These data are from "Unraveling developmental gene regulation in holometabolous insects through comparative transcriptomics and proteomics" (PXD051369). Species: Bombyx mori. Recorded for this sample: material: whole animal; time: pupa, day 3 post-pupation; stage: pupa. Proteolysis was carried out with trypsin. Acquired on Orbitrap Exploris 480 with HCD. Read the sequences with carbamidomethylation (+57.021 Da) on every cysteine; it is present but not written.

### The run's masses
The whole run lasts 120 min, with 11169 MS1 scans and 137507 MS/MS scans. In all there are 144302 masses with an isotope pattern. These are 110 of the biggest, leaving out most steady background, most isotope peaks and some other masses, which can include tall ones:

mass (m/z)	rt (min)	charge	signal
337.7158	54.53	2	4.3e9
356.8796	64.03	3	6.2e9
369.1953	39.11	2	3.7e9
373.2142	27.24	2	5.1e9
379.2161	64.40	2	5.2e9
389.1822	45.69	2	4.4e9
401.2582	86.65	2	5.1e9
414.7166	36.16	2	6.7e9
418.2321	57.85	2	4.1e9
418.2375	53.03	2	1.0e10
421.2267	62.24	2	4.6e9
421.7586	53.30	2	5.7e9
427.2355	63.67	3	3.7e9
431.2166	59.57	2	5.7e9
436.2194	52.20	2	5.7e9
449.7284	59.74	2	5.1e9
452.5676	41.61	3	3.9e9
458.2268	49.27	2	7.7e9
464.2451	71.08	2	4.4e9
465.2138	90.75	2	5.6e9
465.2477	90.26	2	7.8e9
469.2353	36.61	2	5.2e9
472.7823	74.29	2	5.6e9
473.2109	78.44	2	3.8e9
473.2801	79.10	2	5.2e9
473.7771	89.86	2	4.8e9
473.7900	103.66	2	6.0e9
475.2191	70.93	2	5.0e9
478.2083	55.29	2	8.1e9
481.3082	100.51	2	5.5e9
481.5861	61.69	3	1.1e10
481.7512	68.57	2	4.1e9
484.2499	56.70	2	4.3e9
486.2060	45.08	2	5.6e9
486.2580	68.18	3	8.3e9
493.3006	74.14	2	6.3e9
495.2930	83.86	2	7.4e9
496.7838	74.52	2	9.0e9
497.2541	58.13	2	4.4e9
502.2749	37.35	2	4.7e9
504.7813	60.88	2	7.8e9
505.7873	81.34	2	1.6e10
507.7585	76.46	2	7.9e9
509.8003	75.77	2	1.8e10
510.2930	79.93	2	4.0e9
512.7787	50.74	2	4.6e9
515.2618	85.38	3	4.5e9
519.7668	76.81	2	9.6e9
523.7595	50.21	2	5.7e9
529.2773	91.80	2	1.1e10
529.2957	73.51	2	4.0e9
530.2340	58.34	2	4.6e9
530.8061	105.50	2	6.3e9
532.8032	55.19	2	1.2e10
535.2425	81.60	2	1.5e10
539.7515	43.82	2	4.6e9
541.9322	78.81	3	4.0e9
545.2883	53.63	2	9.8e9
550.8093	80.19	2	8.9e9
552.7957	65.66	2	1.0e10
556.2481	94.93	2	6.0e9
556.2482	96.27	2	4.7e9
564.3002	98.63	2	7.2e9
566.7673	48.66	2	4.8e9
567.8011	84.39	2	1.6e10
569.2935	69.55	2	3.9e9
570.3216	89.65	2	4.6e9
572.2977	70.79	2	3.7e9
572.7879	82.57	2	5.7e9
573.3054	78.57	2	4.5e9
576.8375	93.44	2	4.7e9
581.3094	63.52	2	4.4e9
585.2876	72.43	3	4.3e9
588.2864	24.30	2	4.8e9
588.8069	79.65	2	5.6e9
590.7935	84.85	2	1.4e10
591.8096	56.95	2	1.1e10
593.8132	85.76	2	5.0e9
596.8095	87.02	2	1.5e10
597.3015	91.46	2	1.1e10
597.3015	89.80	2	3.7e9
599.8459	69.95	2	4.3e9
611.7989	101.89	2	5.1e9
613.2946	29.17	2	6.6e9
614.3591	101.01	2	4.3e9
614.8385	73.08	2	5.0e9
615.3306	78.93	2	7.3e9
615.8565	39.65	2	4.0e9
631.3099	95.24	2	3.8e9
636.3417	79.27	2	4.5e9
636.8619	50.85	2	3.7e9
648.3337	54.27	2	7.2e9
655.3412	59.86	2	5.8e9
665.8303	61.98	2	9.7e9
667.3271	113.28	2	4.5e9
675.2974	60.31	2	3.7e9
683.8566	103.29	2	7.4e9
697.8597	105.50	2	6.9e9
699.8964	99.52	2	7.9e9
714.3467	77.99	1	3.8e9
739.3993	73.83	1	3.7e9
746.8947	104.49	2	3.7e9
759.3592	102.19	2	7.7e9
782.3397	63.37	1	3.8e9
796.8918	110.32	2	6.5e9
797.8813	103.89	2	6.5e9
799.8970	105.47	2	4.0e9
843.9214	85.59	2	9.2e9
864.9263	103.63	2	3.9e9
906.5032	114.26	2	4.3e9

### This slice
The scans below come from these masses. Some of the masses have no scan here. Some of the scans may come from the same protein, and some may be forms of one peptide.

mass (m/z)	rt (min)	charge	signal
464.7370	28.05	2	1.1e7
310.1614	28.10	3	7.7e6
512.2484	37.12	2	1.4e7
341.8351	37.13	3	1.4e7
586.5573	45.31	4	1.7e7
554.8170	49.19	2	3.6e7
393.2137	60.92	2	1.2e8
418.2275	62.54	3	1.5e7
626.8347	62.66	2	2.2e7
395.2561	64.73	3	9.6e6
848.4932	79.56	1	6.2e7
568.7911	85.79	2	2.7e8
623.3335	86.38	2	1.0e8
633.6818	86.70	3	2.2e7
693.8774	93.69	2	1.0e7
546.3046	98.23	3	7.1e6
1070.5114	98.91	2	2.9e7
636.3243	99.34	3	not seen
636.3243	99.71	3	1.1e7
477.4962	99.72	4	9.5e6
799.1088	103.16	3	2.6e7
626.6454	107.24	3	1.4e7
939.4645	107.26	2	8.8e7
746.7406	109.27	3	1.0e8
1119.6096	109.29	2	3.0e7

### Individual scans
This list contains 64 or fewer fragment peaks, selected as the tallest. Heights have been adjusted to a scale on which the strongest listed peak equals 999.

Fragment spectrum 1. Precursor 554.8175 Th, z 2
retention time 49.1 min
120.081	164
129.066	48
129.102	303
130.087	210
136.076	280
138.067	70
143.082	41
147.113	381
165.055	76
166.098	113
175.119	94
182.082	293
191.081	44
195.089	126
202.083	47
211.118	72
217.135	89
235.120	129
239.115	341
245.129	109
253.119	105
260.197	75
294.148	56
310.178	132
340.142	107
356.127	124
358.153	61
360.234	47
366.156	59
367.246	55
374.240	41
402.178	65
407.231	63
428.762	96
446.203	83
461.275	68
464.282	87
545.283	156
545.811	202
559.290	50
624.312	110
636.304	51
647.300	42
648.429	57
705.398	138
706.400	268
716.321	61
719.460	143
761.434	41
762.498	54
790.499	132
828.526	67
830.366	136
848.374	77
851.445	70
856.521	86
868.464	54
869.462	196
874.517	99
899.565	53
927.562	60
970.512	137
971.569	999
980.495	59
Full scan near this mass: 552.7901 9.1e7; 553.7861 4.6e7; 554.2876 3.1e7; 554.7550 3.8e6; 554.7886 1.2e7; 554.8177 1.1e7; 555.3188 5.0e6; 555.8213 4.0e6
Peak labels: immonium Y at 136.076, y1 at 182.082, b2 at 235.120, y2 at 253.119, PIR internal at 367.246, b8++ at 428.762, b9++ at 464.282, p-H2O++ at 545.811, y7 at 761.434, a8 at 828.526, b8 at 856.521, y8 at 874.517, a9 at 899.565, b9 at 927.562, y9 at 971.569
Possible identities:
1. HPIRPLAAAY | 99%
From: Myofilin variant A (778476, A0A8R2C6T2)
Apparently also in the isolation window: HTYPFSNIK, 2+, precursor 553.79. Ions: y1 at 147.113, b2 at 239.115, y2 at 260.197, y3 at 374.240, b3 at 402.178, y4 at 461.275, y6 at 705.398, y7 at 868.464

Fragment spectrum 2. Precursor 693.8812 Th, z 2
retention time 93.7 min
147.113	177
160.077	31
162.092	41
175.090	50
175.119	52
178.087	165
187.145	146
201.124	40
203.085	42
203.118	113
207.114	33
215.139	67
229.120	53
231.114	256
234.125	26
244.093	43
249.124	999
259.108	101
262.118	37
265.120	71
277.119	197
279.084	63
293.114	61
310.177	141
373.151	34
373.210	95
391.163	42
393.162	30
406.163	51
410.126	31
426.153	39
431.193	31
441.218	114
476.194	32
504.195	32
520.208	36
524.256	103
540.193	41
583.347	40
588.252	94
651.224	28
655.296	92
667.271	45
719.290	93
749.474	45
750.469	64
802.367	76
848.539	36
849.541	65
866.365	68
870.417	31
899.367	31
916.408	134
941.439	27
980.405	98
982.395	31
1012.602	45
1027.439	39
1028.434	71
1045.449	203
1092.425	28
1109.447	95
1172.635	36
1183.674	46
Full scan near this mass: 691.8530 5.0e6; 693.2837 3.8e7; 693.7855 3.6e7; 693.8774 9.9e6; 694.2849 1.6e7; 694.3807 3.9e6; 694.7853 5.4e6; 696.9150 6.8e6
Peak labels: y1 at 147.113, a2 at 187.145, b2 at 215.139, y3 at 373.210, y5 at 583.347, y10 at 1172.635
Possible identities:
1. TIFAEIEPIPEK | 25%
From: Palmitoyltransferase (A0A8R2LWR3), if the peptide is right

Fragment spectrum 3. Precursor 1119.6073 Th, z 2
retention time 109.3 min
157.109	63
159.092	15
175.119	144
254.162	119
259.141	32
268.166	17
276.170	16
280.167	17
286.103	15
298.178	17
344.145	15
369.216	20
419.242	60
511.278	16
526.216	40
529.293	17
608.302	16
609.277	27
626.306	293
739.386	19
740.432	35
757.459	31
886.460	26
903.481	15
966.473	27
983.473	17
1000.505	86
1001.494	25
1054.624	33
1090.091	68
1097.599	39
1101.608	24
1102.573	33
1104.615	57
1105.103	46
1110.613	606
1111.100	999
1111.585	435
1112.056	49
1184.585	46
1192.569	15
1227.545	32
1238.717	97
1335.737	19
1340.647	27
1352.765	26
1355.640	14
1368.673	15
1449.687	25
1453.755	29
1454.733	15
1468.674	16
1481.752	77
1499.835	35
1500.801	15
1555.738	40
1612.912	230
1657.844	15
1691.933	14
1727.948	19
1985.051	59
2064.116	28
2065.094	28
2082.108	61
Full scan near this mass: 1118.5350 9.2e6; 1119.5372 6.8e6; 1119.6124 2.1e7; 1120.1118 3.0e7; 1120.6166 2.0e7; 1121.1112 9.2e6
Peak labels: y1-H2O at 157.109, immonium W at 159.092, y1 at 175.119, b2 at 254.162, y2-NH3 at 259.141, y2 at 276.170, PSL-H2O internal at 280.167, PSL internal at 298.178, PISA internal at 369.216, b4 at 511.278, b5-H2O at 608.302, b5-NH3 at 609.277, b5 at 626.306, b6 at 739.386, y7-NH3 at 740.432, y7 at 757.459, b7 at 886.460, b8-NH3 at 983.473, b8 at 1000.505, y10 at 1054.624, p-H2O++ at 1110.613, p-NH3++ at 1111.100, b10 at 1184.585, y12 at 1238.717, y13-NH3 at 1335.737, y13 at 1352.765, b12 at 1368.673, a13 at 1453.755, b13 at 1481.752, y14 at 1499.835, y15 at 1612.912, y16 at 1727.948, y18 at 1985.051, b19 at 2064.116, y19-NH3 at 2065.094, y19 at 2082.108
Possible identities:
1. RPWADIFNPSPSLPISAITR | 99%
From: Myofilin variant A (778476, A0A8R2C6T2)

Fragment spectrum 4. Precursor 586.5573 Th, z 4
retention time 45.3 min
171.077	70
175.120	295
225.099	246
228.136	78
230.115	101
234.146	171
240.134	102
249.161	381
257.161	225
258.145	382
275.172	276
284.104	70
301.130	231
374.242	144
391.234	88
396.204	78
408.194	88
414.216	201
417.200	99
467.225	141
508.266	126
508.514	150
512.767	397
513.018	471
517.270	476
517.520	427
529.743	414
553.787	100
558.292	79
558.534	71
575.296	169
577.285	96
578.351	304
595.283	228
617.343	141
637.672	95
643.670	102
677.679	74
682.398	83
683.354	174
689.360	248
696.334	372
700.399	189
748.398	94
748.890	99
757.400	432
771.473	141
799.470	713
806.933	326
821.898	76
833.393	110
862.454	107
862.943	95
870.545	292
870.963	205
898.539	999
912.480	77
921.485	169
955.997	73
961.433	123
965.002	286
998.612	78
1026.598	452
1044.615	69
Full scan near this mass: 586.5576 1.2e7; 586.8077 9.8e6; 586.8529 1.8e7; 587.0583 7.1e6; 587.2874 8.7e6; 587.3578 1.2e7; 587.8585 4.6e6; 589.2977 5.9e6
Peak labels: y1 at 175.120, a2 at 249.161, b3-H2O at 396.204, y6-H2O++ at 408.194, b3 at 414.216, y6++ at 417.200, y3 at 467.225, b9++ at 508.266, y17++++ at 517.270, y17++++ isotope at 517.520, y4 at 595.283, y16+++ at 643.670, y17+++ at 689.360, y5 at 696.334, y12-H2O++ at 748.398, y12-NH3++ at 748.890, y12++ at 757.400, y13++ at 806.933, y6 at 833.393, y14-NH3++ at 862.454, y14++ at 870.963, y15-H2O++ at 912.480, y15++ at 921.485, y16-H2O++ at 955.997, y16++ at 965.002
Possible identities:
1. LYHSTQVSVRPLQHTQYER via the M+1 peak | 99%
From: Dolichyl-diphosphooligosaccharide--protein glycosyltransferase 48 kDa subunit (778504, A0FDQ5)

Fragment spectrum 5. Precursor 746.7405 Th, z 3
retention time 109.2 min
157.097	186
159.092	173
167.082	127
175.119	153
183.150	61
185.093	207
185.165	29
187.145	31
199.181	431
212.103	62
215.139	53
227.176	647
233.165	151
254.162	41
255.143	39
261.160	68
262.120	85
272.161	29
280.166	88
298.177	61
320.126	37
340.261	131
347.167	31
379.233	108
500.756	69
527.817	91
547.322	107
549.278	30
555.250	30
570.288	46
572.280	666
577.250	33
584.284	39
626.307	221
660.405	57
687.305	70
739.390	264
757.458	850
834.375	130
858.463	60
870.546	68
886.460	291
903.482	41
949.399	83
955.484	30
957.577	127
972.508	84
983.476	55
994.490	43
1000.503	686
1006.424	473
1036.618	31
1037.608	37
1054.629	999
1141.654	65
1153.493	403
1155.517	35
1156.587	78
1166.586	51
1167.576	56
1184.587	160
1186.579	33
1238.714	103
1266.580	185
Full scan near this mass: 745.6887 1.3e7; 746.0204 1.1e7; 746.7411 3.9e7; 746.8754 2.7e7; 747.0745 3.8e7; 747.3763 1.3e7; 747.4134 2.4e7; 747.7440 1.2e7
The same neutral mass as scan 3, in a different charge state and at about the same time. Shared peaks include scan 3's b6, b7, b8, b10, y1, y7, y10 and y12.
Peak labels: PS-CO internal at 157.097, immonium W at 159.092, PS-H2O internal at 167.082, y1 at 175.119, PS internal at 185.093, IT-CO internal at 187.145, NP internal at 212.103, IT internal at 215.139, IF-CO internal at 233.165, b2 at 254.162, IF internal at 261.160, FN internal at 262.120, ISA internal at 272.161, PSL-H2O internal at 280.166, PSL internal at 298.177, y7++ at 379.233, b8++ at 500.756, y10++ at 527.817, y5 at 547.322, b9++ at 549.278, b10-NH3++ at 584.284, b5 at 626.307, y6 at 660.405, b6 at 739.390, y7 at 757.458, a7 at 858.463, y8 at 870.546, b7 at 886.460, y9 at 957.577, a8 at 972.508, b8-NH3 at 983.476, b8 at 1000.503, y10-H2O at 1036.618, y10-NH3 at 1037.608, y10 at 1054.629, y11 at 1141.654, a10 at 1156.587, b10-H2O at 1166.586, b10 at 1184.587, y12 at 1238.714
Possible identities:
1. RPWADIFNPSPSLPISAITR | 99%
From: Myofilin variant A (778476, A0A8R2C6T2)
Apparently also in the isolation window: LLLFGDFDPQGDR, 2+, precursor 746.88. Ions: b2 at 227.176, b3 at 340.261, y3 at 347.167, y5 at 572.280, y6 at 687.305, y7 at 834.375, y8 at 949.399, y9 at 1006.424, y10 at 1153.493, y11 at 1266.580

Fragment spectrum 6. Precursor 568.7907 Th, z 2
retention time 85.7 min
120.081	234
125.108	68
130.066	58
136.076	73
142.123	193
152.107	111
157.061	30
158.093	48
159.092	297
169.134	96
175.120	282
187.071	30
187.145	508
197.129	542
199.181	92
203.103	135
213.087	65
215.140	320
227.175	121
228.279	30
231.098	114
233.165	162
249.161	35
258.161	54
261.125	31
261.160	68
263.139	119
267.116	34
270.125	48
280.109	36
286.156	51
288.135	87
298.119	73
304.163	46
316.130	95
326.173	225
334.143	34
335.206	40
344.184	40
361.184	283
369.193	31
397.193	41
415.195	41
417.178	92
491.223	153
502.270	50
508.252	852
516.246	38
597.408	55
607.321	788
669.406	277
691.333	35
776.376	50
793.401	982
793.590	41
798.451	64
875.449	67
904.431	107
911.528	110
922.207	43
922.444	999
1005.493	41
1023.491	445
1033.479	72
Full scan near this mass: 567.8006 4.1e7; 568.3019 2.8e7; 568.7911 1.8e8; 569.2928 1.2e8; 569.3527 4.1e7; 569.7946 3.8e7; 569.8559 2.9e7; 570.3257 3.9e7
Peak labels: immonium F at 120.081, y1-NH3 at 158.093, immonium W at 159.092, y1 at 175.120, GE internal at 187.071, a2 at 187.145, b2-H2O at 197.129, TE-CO internal at 203.103, TE-H2O internal at 213.087, b2 at 215.140, TE internal at 231.098, WV-CO internal at 258.161, WV internal at 286.156, EW-CO internal at 288.135, EW-H2O internal at 298.119, y2 at 304.163, EW internal at 316.130, b3-H2O at 326.173, FGE internal at 334.143, b3 at 344.184, y3 at 361.184, EWV internal at 415.195, TEW internal at 417.178, y4-NH3 at 491.223, y4 at 508.252, TEWV internal at 516.246, y5 at 607.321, y6-NH3 at 776.376, y6 at 793.401, y7-H2O at 904.431, y7 at 922.444, y8 at 1023.491
Possible identities:
1. LTEWVFGER | 99%
From: Dolichyl-diphosphooligosaccharide--protein glycosyltransferase 48 kDa subunit (778504, A0FDQ5)

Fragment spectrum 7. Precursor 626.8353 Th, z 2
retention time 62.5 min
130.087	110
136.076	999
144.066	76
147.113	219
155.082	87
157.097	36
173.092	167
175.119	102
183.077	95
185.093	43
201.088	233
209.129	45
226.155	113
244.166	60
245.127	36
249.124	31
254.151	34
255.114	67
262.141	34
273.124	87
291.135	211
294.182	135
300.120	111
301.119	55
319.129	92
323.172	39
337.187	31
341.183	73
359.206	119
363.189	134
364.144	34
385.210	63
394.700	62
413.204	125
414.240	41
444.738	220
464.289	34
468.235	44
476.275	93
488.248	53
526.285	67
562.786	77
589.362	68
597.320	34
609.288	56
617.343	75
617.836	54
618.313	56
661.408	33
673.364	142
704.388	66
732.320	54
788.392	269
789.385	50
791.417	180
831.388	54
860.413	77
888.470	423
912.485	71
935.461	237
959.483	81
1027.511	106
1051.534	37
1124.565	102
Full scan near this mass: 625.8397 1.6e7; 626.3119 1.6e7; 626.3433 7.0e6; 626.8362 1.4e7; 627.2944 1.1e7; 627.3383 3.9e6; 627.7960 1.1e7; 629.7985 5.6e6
Peak labels: y1-NH3 at 130.087, immonium Y at 136.076, y1 at 147.113, b2-NH3 at 209.129, b2 at 226.155, y2 at 294.182, b3-H2O at 323.172, b3 at 341.183, y4 at 464.289, y10++ at 562.786, b7 at 789.385, b8 at 860.413, y8 at 912.485, b9 at 959.483, y9 at 1027.511, y10 at 1124.565
Possible identities:
1. KPN[+0.9840]GVYEAVFK | 99%
From: Dolichyl-diphosphooligosaccharide--protein glycosyltransferase 48 kDa subunit (778504, A0FDQ5)

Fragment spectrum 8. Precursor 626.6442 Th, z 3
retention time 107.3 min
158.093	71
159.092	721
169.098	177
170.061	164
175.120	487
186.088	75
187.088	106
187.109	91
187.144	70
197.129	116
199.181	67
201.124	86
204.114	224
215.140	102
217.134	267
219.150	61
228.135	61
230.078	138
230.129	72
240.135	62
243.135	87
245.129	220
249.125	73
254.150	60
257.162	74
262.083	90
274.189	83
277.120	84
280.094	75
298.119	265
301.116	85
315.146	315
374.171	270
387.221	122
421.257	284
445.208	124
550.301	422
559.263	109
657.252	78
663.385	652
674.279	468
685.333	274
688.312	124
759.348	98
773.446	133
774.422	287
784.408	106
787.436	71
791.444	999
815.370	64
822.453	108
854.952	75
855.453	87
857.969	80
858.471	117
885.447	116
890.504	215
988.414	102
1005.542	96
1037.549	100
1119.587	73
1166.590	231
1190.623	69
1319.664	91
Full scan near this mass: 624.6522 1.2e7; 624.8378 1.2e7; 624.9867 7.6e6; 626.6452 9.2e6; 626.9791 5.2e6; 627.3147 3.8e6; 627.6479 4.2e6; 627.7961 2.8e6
Peak labels: y1-NH3 at 158.093, immonium W at 159.092, y1 at 175.120, AN internal at 186.088, LE-CO internal at 215.140, PF-CO internal at 217.134, VQ internal at 228.135, ND internal at 230.078, LE internal at 243.135, PF internal at 245.129, FE-CO internal at 249.125, y2-NH3 at 257.162, y2 at 274.189, FE internal at 277.120, b2-NH3 at 298.119, AND internal at 301.116, b2 at 315.146, PFE internal at 374.171, y6-H2O++ at 387.221, y3 at 421.257, PFEA internal at 445.208, y4 at 550.301, b4 at 559.263, y5 at 663.385, PFEAND internal at 674.279, b5 at 688.312, b6 at 759.348, y6-NH3 at 774.422, y6 at 791.444, b8 at 988.414, y8 at 1005.542, y9 at 1119.587, y10 at 1190.623, y11 at 1319.664
Possible identities:
1. WQPFEANDVQLEFVR | 99%
From: Dolichyl-diphosphooligosaccharide--protein glycosyltransferase 48 kDa subunit (778504, A0FDQ5)

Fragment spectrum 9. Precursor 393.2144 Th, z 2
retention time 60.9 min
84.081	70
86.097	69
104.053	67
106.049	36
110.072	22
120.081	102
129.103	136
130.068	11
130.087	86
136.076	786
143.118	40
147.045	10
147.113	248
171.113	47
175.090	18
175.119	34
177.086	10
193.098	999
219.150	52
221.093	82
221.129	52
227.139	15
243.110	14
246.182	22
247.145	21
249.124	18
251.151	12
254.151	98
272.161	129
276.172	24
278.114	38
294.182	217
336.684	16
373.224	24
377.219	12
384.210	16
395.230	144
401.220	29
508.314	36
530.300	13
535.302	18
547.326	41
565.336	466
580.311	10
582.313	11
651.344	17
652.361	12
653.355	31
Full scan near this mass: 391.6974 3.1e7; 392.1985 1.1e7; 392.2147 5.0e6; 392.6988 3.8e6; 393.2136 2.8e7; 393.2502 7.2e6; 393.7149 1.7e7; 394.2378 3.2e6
Peak labels: immonium K-NH3 at 84.081, immonium L/I at 86.097, immonium F at 120.081, y1-H2O at 129.103, y1-NH3 at 130.087, immonium Y at 136.076, GL-CO internal at 143.118, y1 at 147.113, GL internal at 171.113, a2 at 193.098, b2 at 221.093, TF-CO internal at 221.129, TF internal at 249.124, GLT-H2O internal at 254.151, GLT internal at 272.161, y2-H2O at 276.172, b3 at 278.114, y2 at 294.182, y3-H2O at 377.219, p-H2O++ at 384.210, y3 at 395.230, y4 at 508.314, y5-H2O at 547.326, y5 at 565.336
Possible identities:
1. GYGLTFK | 99%
From: Dolichyl-diphosphooligosaccharide--protein glycosyltransferase 48 kDa subunit (778504, A0FDQ5)

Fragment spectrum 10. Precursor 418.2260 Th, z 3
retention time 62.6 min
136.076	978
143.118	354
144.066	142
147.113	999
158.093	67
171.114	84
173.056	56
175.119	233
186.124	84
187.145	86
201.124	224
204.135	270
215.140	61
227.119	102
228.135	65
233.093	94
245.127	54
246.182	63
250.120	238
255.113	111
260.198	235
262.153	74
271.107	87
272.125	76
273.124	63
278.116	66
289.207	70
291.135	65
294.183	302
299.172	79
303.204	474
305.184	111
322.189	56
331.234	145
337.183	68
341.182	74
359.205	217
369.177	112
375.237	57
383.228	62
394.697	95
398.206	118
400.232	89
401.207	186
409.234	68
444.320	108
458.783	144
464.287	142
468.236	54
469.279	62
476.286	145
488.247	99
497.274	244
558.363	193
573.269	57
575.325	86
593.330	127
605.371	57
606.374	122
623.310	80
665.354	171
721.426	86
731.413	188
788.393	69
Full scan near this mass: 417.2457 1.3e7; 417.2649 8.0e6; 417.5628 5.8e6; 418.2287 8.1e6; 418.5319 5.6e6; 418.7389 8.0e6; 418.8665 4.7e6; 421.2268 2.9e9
The same neutral mass as scan 7, at another charge and at about the same time. Shared peaks include that scan's b3, y1, y2 and y4.
Peak labels: immonium Y at 136.076, y1 at 147.113, N[+0.9840]GV internal at 272.125, y2 at 294.183, b3 at 341.182, PN[+0.9840]GV internal at 369.177, y3-H2O at 375.237, b4 at 398.206, y4 at 464.287, a5 at 469.279, b5 at 497.274, y5-H2O at 575.325, y5 at 593.330
Possible identities:
1. KPN[+0.9840]GVYEAVFK | 95%
From: Dolichyl-diphosphooligosaccharide--protein glycosyltransferase 48 kDa subunit (778504, A0FDQ5)

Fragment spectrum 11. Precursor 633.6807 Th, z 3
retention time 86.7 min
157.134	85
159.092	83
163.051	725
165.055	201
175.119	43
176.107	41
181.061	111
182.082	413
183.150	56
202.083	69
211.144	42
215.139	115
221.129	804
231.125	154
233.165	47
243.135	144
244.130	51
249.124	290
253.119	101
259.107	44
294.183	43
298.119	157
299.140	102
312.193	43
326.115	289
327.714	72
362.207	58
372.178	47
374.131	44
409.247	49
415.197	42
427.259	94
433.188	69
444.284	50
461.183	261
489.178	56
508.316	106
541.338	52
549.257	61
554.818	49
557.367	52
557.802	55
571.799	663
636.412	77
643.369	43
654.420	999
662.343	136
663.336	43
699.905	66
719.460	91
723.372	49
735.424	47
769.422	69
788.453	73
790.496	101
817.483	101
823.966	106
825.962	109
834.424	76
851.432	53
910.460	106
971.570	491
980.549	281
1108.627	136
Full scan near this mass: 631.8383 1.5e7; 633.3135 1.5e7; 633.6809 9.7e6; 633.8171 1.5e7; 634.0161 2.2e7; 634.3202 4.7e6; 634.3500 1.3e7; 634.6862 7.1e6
Relative to scan 1, this peptide measures about 790.40 Da heavier. Recurring here: scan 1's y1, y2 and y9. Moved by the same mass, divided by the ion's charge: scan 1's b8++ to 823.966 (b14++ here).
Peak labels: immonium W at 159.092, y1 at 182.082, a2 at 221.129, b2 at 249.124, y2 at 253.119, b3 at 362.207, LWD internal at 415.197, y10++ at 554.818, y13++ at 769.422, b13++ at 788.453, b14++ at 823.966, y14++ at 825.962, b7-H2O at 910.460, y9 at 971.570, y10 at 1108.627
Possible identities:
1. TFLWDKHPIRPLAAAY | 90%
From: Myofilin variant A (778476, A0A8R2C6T2)

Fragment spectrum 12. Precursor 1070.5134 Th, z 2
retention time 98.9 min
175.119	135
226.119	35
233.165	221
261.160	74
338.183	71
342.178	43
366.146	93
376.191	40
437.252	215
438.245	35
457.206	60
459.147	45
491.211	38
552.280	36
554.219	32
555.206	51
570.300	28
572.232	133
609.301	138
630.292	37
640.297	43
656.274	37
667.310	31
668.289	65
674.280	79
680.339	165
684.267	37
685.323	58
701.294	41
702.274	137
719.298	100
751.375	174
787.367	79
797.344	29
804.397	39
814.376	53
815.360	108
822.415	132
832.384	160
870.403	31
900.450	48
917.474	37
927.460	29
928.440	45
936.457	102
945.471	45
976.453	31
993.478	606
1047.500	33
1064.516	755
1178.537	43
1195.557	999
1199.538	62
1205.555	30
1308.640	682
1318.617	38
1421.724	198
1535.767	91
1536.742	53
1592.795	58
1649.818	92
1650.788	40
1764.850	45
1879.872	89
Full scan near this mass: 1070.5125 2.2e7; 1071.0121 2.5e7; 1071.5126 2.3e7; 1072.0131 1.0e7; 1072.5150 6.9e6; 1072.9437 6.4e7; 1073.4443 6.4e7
Peak labels: y1 at 175.119, a2 at 233.165, b2 at 261.160, y2 at 338.183, GGNL internal at 342.178, b3 at 376.191, y3 at 437.252, b4 at 491.211, y4 at 552.280, y5 at 609.301, y6 at 680.339, b7-H2O at 701.294, b7-NH3 at 702.274, b7 at 719.298, y7 at 751.375, y8-H2O at 804.397, b8-H2O at 814.376, b8-NH3 at 815.360, y8 at 822.415, b8 at 832.384, a9 at 917.474, b9-H2O at 927.460, b9-NH3 at 928.440, y9 at 936.457, b9 at 945.471, y10-NH3 at 976.453, y10 at 993.478, y11 at 1064.516, y12-NH3 at 1178.537, y12 at 1195.557, y13 at 1308.640, b13 at 1318.617, y14 at 1421.724, y15 at 1535.767, y16 at 1592.795, y17 at 1649.818, y18 at 1764.850, y19 at 1879.872
Possible identities:
1. FIDDGGNLLMAGNAAAGDVYR | 99%
From: Dolichyl-diphosphooligosaccharide--protein glycosyltransferase 48 kDa subunit (778504, A0FDQ5)

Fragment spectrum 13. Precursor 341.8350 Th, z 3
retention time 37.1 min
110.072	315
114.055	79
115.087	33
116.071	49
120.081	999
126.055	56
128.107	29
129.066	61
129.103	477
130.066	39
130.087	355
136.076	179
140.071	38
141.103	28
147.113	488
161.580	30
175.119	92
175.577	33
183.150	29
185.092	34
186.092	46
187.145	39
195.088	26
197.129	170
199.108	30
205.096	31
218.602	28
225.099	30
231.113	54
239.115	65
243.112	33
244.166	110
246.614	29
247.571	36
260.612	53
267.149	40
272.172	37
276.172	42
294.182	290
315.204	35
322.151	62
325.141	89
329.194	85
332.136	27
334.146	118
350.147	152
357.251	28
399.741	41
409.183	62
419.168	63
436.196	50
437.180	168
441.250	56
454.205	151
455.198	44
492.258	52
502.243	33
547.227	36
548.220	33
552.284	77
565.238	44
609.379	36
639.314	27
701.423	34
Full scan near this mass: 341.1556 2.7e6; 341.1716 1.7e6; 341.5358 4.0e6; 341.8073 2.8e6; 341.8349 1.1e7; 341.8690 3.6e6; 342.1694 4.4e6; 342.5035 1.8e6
Peak labels: immonium H at 110.072, immonium F at 120.081, y1-H2O at 129.103, y1-NH3 at 130.087, y1 at 147.113, b3-H2O++ at 175.577, HS internal at 225.099, TH internal at 239.115, y2-H2O at 276.172, y2 at 294.182, b3-H2O at 350.147, b4-H2O at 437.180, y3 at 441.250, THSQ internal at 454.205, y4-NH3 at 552.284, b5-H2O at 565.238, y5-NH3 at 639.314
Possible identities:
1. ETHSQFFK | 90%
From: Dolichyl-diphosphooligosaccharide--protein glycosyltransferase 48 kDa subunit (778504, A0FDQ5)

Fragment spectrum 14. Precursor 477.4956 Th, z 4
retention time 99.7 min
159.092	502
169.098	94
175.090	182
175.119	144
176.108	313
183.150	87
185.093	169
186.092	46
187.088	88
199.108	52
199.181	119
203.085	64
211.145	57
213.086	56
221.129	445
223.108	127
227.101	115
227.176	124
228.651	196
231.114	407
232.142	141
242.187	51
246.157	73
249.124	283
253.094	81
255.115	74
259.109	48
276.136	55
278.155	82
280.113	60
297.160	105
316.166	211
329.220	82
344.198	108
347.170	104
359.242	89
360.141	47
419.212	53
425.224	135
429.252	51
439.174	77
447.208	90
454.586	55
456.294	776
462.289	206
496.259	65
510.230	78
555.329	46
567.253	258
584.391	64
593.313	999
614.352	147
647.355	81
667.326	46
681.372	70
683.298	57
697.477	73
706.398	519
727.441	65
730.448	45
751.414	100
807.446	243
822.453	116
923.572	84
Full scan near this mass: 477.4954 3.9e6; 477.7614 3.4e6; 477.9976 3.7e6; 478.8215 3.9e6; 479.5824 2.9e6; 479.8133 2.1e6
Peak labels: immonium W at 159.092, y1 at 175.119, a2 at 185.093, b2 at 213.086, y4++ at 228.651, y2 at 246.157, y3 at 359.242, WHD internal at 439.174, y11+++ at 454.586, y4 at 456.294, y8++ at 462.289, y9++ at 555.329, y5 at 584.391, y11++ at 681.372, b5 at 683.298, y6 at 697.477, y8 at 923.572
Possible identities:
1. DPFWHDWPELKPIAR | 99%
From: Myofilin variant A (778476, A0A8R2C6T2)

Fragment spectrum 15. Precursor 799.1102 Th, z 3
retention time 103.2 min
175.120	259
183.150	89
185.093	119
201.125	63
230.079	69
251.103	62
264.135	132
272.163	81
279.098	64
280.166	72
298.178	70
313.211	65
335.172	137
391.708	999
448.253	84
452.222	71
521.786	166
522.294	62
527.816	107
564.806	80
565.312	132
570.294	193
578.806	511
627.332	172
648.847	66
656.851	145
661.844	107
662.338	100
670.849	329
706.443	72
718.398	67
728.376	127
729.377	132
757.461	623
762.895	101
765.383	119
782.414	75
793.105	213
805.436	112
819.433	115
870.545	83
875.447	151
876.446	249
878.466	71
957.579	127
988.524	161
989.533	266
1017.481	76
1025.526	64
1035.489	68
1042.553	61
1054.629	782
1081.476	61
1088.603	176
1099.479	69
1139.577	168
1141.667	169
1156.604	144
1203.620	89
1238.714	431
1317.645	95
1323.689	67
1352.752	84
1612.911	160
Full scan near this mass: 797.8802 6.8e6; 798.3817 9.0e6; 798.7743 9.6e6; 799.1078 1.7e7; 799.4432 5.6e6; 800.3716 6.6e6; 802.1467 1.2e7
Peak labels: y1 at 175.120, PS internal at 185.093, SL internal at 201.125, ISA internal at 272.163, PSL-H2O internal at 280.166, PSL internal at 298.178, b2 at 313.211, b6++ at 391.708, b7++ at 448.253, b8++ at 521.786, y10++ at 527.816, b9-NH3++ at 570.294, b9++ at 578.806, b10++ at 627.332, b11-H2O++ at 661.844, b11-NH3++ at 662.338, b11++ at 670.849, y7 at 757.461, b13++ at 762.895, b6-NH3 at 765.383, b6 at 782.414, p-NH3+++ at 793.105, b14++ at 819.433, y8 at 870.545, b7-NH3 at 878.466, y9 at 957.579, b8-NH3 at 1025.526, b8 at 1042.553, y10 at 1054.629, b9-NH3 at 1139.577, y11 at 1141.667, b9 at 1156.604, y12 at 1238.714, y13 at 1352.752, y15 at 1612.911
Possible identities:
1. RRPWADIFNPSPSLPISAITR via the M+1 peak | 99%
From: Myofilin variant A (778476, A0A8R2C6T2)

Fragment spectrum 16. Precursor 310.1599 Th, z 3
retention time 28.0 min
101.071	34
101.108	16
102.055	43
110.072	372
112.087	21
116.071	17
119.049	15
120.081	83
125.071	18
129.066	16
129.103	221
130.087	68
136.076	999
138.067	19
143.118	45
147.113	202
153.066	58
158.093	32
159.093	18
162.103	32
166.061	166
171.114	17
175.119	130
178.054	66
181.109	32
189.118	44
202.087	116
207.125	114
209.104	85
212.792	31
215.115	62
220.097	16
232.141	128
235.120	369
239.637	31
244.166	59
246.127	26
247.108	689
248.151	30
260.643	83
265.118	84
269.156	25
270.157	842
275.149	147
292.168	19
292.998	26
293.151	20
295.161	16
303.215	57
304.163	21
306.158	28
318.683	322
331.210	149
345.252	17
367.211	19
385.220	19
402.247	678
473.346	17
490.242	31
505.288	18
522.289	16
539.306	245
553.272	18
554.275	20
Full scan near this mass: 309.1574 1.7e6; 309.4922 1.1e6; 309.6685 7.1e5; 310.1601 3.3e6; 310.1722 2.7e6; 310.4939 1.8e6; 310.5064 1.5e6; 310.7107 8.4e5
Peak labels: a1 at 102.055, immonium H at 110.072, immonium R-NH3 at 112.087, immonium Y at 136.076, AV-CO internal at 143.118, y1-NH3 at 158.093, AV internal at 171.114, y1 at 175.119, HA-CO internal at 181.109, PH-CO internal at 207.125, HA internal at 209.104, y6+++ at 212.792, y2-NH3 at 215.115, y2 at 232.141, PH internal at 235.120, a2 at 265.118, y5++ at 270.157, PHA internal at 306.158, y6++ at 318.683, y3 at 331.210, y4-NH3 at 385.220, y4 at 402.247, y5 at 539.306
Possible identities:
1. EYPHAVGR | 99%
From: Dolichyl-diphosphooligosaccharide--protein glycosyltransferase 48 kDa subunit (778504, A0FDQ5)

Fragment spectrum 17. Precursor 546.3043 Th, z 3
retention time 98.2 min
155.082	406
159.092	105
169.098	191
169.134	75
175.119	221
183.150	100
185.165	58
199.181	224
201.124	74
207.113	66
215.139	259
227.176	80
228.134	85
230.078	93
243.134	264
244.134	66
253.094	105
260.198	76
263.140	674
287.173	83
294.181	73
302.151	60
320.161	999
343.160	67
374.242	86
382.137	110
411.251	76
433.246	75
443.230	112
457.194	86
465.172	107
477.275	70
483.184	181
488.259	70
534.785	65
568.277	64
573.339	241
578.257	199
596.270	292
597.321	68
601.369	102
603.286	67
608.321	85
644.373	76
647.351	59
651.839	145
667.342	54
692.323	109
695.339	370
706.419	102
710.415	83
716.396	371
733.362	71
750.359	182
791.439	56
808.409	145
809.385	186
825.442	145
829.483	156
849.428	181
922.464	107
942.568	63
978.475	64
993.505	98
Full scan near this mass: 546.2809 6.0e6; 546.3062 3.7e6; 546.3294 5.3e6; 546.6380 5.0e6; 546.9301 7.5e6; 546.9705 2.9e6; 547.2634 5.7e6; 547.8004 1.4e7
Peak labels: b2 at 253.094, y2 at 260.198, IDN internal at 343.160, y3 at 374.242, b3 at 382.137, b4-H2O at 465.172, b4 at 483.184, a5 at 568.277, b5-H2O at 578.257, b5 at 596.270, y5 at 601.369, a6 at 667.342, b6 at 695.339, y6 at 716.396, y7 at 829.483, y8 at 942.568
Possible identities:
1. DHETLVLIDNLNIK | 99%
From: Dolichyl-diphosphooligosaccharide--protein glycosyltransferase 48 kDa subunit (778504, A0FDQ5)

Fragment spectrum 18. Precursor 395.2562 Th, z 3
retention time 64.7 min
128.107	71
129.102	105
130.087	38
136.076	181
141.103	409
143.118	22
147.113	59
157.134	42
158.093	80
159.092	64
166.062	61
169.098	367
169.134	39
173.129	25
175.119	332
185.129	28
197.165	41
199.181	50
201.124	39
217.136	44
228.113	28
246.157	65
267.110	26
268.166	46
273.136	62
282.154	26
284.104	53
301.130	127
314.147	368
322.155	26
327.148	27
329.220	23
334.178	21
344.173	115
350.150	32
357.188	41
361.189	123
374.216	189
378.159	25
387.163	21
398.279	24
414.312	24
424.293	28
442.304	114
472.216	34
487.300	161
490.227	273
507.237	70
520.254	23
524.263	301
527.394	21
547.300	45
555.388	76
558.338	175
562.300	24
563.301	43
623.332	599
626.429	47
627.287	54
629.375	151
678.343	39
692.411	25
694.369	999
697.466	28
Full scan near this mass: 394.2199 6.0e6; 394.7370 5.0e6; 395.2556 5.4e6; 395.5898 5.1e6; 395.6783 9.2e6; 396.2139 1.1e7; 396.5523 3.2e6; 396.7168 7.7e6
Peak labels: y1-NH3 at 158.093, y1 at 175.119, y2 at 246.157, b3 at 329.220, y3-NH3 at 357.188, y3 at 374.216, a4 at 414.312, b4-H2O at 424.293, b4 at 442.304, y4 at 487.300, a5 at 527.394, b5 at 555.388, y5 at 558.338, b6 at 626.429, y6 at 629.375, b7 at 697.466
Possible identities:
1. KTVLIAALQAR | 99%
From: Dolichyl-diphosphooligosaccharide--protein glycosyltransferase 48 kDa subunit (778504, A0FDQ5)

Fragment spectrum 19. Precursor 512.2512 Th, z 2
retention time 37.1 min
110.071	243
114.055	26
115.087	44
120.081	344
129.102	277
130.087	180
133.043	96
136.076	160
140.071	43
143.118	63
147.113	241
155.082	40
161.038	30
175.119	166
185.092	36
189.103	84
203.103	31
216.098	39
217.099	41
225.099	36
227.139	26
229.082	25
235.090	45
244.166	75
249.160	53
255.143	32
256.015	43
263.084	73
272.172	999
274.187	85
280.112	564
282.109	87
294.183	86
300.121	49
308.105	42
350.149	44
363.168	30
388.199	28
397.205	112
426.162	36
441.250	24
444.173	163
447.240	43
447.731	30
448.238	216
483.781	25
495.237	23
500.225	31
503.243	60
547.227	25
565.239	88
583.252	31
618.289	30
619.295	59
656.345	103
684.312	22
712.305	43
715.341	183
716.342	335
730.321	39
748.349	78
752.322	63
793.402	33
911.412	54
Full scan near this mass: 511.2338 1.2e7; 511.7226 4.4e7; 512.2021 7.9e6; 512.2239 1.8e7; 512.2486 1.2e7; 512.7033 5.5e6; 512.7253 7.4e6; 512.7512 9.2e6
Same neutral mass as scan 13, at another charge and at about the same time. Recurring here: that scan's y1, y2 and y3.
Peak labels: immonium H at 110.071, immonium F at 120.081, y1-H2O at 129.102, y1-NH3 at 130.087, y1 at 147.113, a2 at 203.103, y2 at 294.183, b3-H2O at 350.149, SQF internal at 363.168, y6-H2O++ at 388.199, y6++ at 397.205, y3 at 441.250, y7++ at 447.731, HSQF internal at 500.225, p-H2O++ at 503.243, b5-H2O at 565.239, b5 at 583.252, y5 at 656.345, b6-H2O at 712.305, b6 at 730.321, y6 at 793.402
Possible identities:
1. ETHSQFFK | 99%
From: Dolichyl-diphosphooligosaccharide--protein glycosyltransferase 48 kDa subunit (778504, A0FDQ5)

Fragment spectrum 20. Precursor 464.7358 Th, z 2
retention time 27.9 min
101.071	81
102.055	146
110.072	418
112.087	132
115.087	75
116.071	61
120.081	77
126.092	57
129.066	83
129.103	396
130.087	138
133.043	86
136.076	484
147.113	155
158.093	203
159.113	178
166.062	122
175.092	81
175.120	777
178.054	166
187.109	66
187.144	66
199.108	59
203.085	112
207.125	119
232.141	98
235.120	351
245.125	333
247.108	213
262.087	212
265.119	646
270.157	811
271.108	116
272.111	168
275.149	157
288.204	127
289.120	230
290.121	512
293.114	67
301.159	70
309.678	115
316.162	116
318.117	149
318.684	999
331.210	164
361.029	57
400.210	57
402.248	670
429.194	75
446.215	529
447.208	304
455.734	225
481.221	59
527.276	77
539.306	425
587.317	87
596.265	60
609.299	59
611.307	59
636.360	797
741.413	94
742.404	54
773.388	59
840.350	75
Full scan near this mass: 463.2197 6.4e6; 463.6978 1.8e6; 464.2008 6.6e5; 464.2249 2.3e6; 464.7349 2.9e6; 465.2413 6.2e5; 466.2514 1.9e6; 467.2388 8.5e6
Same neutral mass as scan 16, at another charge and at about the same time. Shared peaks include scan 16's y1, y2, y3, y4, y5, y5++ and y6++.
Peak labels: a1 at 102.055, immonium H at 110.072, immonium R-NH3 at 112.087, immonium Y at 136.076, y1-NH3 at 158.093, y1 at 175.120, PH-CO internal at 207.125, y2 at 232.141, PH internal at 235.120, a2 at 265.119, y5++ at 270.157, b2 at 293.114, y6++ at 318.684, y3 at 331.210, y4 at 402.248, p-H2O++ at 455.734, y5 at 539.306, y6 at 636.360
Possible identities:
1. EYPHAVGR | 99%
From: Dolichyl-diphosphooligosaccharide--protein glycosyltransferase 48 kDa subunit (778504, A0FDQ5)

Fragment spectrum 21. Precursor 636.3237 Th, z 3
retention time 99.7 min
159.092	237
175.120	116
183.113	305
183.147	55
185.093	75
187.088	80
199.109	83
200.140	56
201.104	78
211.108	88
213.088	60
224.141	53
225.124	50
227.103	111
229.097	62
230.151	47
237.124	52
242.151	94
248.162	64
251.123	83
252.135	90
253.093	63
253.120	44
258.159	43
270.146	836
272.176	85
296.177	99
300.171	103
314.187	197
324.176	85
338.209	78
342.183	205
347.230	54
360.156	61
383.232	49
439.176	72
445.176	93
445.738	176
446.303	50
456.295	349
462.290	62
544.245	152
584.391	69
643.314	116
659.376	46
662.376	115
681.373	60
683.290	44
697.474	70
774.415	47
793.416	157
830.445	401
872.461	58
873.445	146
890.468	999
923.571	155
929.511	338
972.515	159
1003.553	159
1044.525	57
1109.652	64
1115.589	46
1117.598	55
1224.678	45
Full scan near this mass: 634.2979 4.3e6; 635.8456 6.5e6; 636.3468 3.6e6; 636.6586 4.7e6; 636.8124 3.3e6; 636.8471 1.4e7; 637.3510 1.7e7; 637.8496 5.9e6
Same neutral mass as scan 14, in a different charge state and at about the same time. The peaks in common include scan 14's b5, y1, y4, y5, y6, y8, y8++ and y11++.
Peak labels: immonium W at 159.092, y1 at 175.120, a2 at 185.093, b2 at 213.088, b3 at 360.156, y4 at 456.295, y8++ at 462.290, y5 at 584.391, y11++ at 681.373, b5 at 683.290, y6 at 697.474, y12++ at 774.415, y8 at 923.571, y9 at 1109.652, y10 at 1224.678
Possible identities:
1. DPFWHDWPELKPIAR | 99%
From: Myofilin variant A (778476, A0A8R2C6T2)

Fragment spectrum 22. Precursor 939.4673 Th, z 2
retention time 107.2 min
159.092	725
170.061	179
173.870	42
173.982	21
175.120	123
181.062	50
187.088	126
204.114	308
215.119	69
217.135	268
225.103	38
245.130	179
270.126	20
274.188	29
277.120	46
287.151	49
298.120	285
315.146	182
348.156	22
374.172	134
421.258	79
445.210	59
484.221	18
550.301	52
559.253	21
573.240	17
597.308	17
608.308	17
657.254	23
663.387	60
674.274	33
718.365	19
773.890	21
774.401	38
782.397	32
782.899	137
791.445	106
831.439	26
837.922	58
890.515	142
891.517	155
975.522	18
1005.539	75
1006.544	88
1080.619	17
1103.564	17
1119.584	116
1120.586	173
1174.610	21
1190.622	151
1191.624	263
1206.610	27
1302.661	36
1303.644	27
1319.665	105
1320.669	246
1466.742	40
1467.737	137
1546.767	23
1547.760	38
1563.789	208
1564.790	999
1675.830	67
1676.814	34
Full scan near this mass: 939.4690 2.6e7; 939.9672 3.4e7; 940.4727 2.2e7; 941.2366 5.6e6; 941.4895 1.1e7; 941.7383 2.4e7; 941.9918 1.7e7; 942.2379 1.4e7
The same neutral mass as scan 8, in a different charge state and at about the same time. Shared peaks include scan 8's y3, y4, y5, y6, y8, y9, y10 and y11.
Peak labels: immonium W at 159.092, y1 at 175.120, y2 at 274.188, a2 at 287.151, b2-NH3 at 298.120, b2 at 315.146, FEA internal at 348.156, PFE internal at 374.172, y3 at 421.258, PFEA internal at 445.210, y4 at 550.301, PFEAN internal at 559.253, y5 at 663.387, y13-NH3++ at 773.890, y13++ at 782.397, y6 at 791.445, y14-NH3++ at 837.922, y7 at 890.515, y7 isotope at 891.517, y8 at 1005.539, y8 isotope at 1006.544, y9 at 1119.584, y10 at 1190.622, y11 at 1319.665, y12 at 1466.742, y13-NH3 at 1546.767, y13-NH3 isotope at 1547.760, y13 at 1563.789
Possible identities:
1. WQPFEANDVQLEFVR | 99%
From: Dolichyl-diphosphooligosaccharide--protein glycosyltransferase 48 kDa subunit (778504, A0FDQ5)

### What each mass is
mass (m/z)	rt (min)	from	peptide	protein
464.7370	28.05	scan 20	EYPHAVGR	Dolichyl-diphosphooligosaccharide--protein glycosyltransferase 48 kDa subunit (A0FDQ5)
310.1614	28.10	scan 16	EYPHAVGR	Dolichyl-diphosphooligosaccharide--protein glycosyltransferase 48 kDa subunit (A0FDQ5)
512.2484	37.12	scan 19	ETHSQFFK	Dolichyl-diphosphooligosaccharide--protein glycosyltransferase 48 kDa subunit (A0FDQ5)
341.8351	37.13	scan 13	ETHSQFFK	Dolichyl-diphosphooligosaccharide--protein glycosyltransferase 48 kDa subunit (A0FDQ5)
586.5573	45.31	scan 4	LYHSTQVSVRPLQHTQYER via the M+1 peak	Dolichyl-diphosphooligosaccharide--protein glycosyltransferase 48 kDa subunit (A0FDQ5)
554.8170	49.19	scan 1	HPIRPLAAAY	Myofilin variant A (A0A8R2C6T2)
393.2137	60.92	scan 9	GYGLTFK	Dolichyl-diphosphooligosaccharide--protein glycosyltransferase 48 kDa subunit (A0FDQ5)
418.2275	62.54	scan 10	KPN[+0.9840]GVYEAVFK	Dolichyl-diphosphooligosaccharide--protein glycosyltransferase 48 kDa subunit (A0FDQ5)
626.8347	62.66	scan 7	KPN[+0.9840]GVYEAVFK	Dolichyl-diphosphooligosaccharide--protein glycosyltransferase 48 kDa subunit (A0FDQ5)
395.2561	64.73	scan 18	KTVLIAALQAR	Dolichyl-diphosphooligosaccharide--protein glycosyltransferase 48 kDa subunit (A0FDQ5)
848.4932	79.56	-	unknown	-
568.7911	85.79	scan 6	LTEWVFGER	Dolichyl-diphosphooligosaccharide--protein glycosyltransferase 48 kDa subunit (A0FDQ5)
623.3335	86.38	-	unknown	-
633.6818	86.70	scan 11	TFLWDKHPIRPLAAAY	Myofilin variant A (A0A8R2C6T2)
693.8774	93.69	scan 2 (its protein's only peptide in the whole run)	TIFAEIEPIPEK (only a guess)	Palmitoyltransferase (A0A8R2LWR3), if the peptide is right (rests on one peptide)
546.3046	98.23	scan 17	DHETLVLIDNLNIK	Dolichyl-diphosphooligosaccharide--protein glycosyltransferase 48 kDa subunit (A0FDQ5)
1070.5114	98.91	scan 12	FIDDGGNLLMAGNAAAGDVYR	Dolichyl-diphosphooligosaccharide--protein glycosyltransferase 48 kDa subunit (A0FDQ5)
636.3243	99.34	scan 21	DPFWHDWPELKPIAR	Myofilin variant A (A0A8R2C6T2)
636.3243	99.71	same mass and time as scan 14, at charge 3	DPFWHDWPELKPIAR	Myofilin variant A (A0A8R2C6T2)
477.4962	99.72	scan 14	DPFWHDWPELKPIAR	Myofilin variant A (A0A8R2C6T2)
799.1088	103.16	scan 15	RRPWADIFNPSPSLPISAITR via the M+1 peak	Myofilin variant A (A0A8R2C6T2)
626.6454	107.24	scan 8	WQPFEANDVQLEFVR	Dolichyl-diphosphooligosaccharide--protein glycosyltransferase 48 kDa subunit (A0FDQ5)
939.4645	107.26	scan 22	WQPFEANDVQLEFVR	Dolichyl-diphosphooligosaccharide--protein glycosyltransferase 48 kDa subunit (A0FDQ5)
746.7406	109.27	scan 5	RPWADIFNPSPSLPISAITR	Myofilin variant A (A0A8R2C6T2)
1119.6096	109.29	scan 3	RPWADIFNPSPSLPISAITR	Myofilin variant A (A0A8R2C6T2)

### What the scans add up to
- Scans 1, 3, 5, 11, 14, 15 and 21: 5 peptides of Myofilin variant A (778476, A0A8R2C6T2). These scans cover residues 257-292 and 311-326 of its 326 residues.
- Scans 4, 6, 7, 8, 9, 10, 12, 13, 16, 17, 18, 19, 20 and 22: 10 peptides of Dolichyl-diphosphooligosaccharide--protein glycosyltransferase 48 kDa subunit (778504, A0FDQ5). These scans cover residues 20-41, 47-53, 95-115, 208-226, 271-279, 321-335, 347-357 and 379-397 of its 436 residues.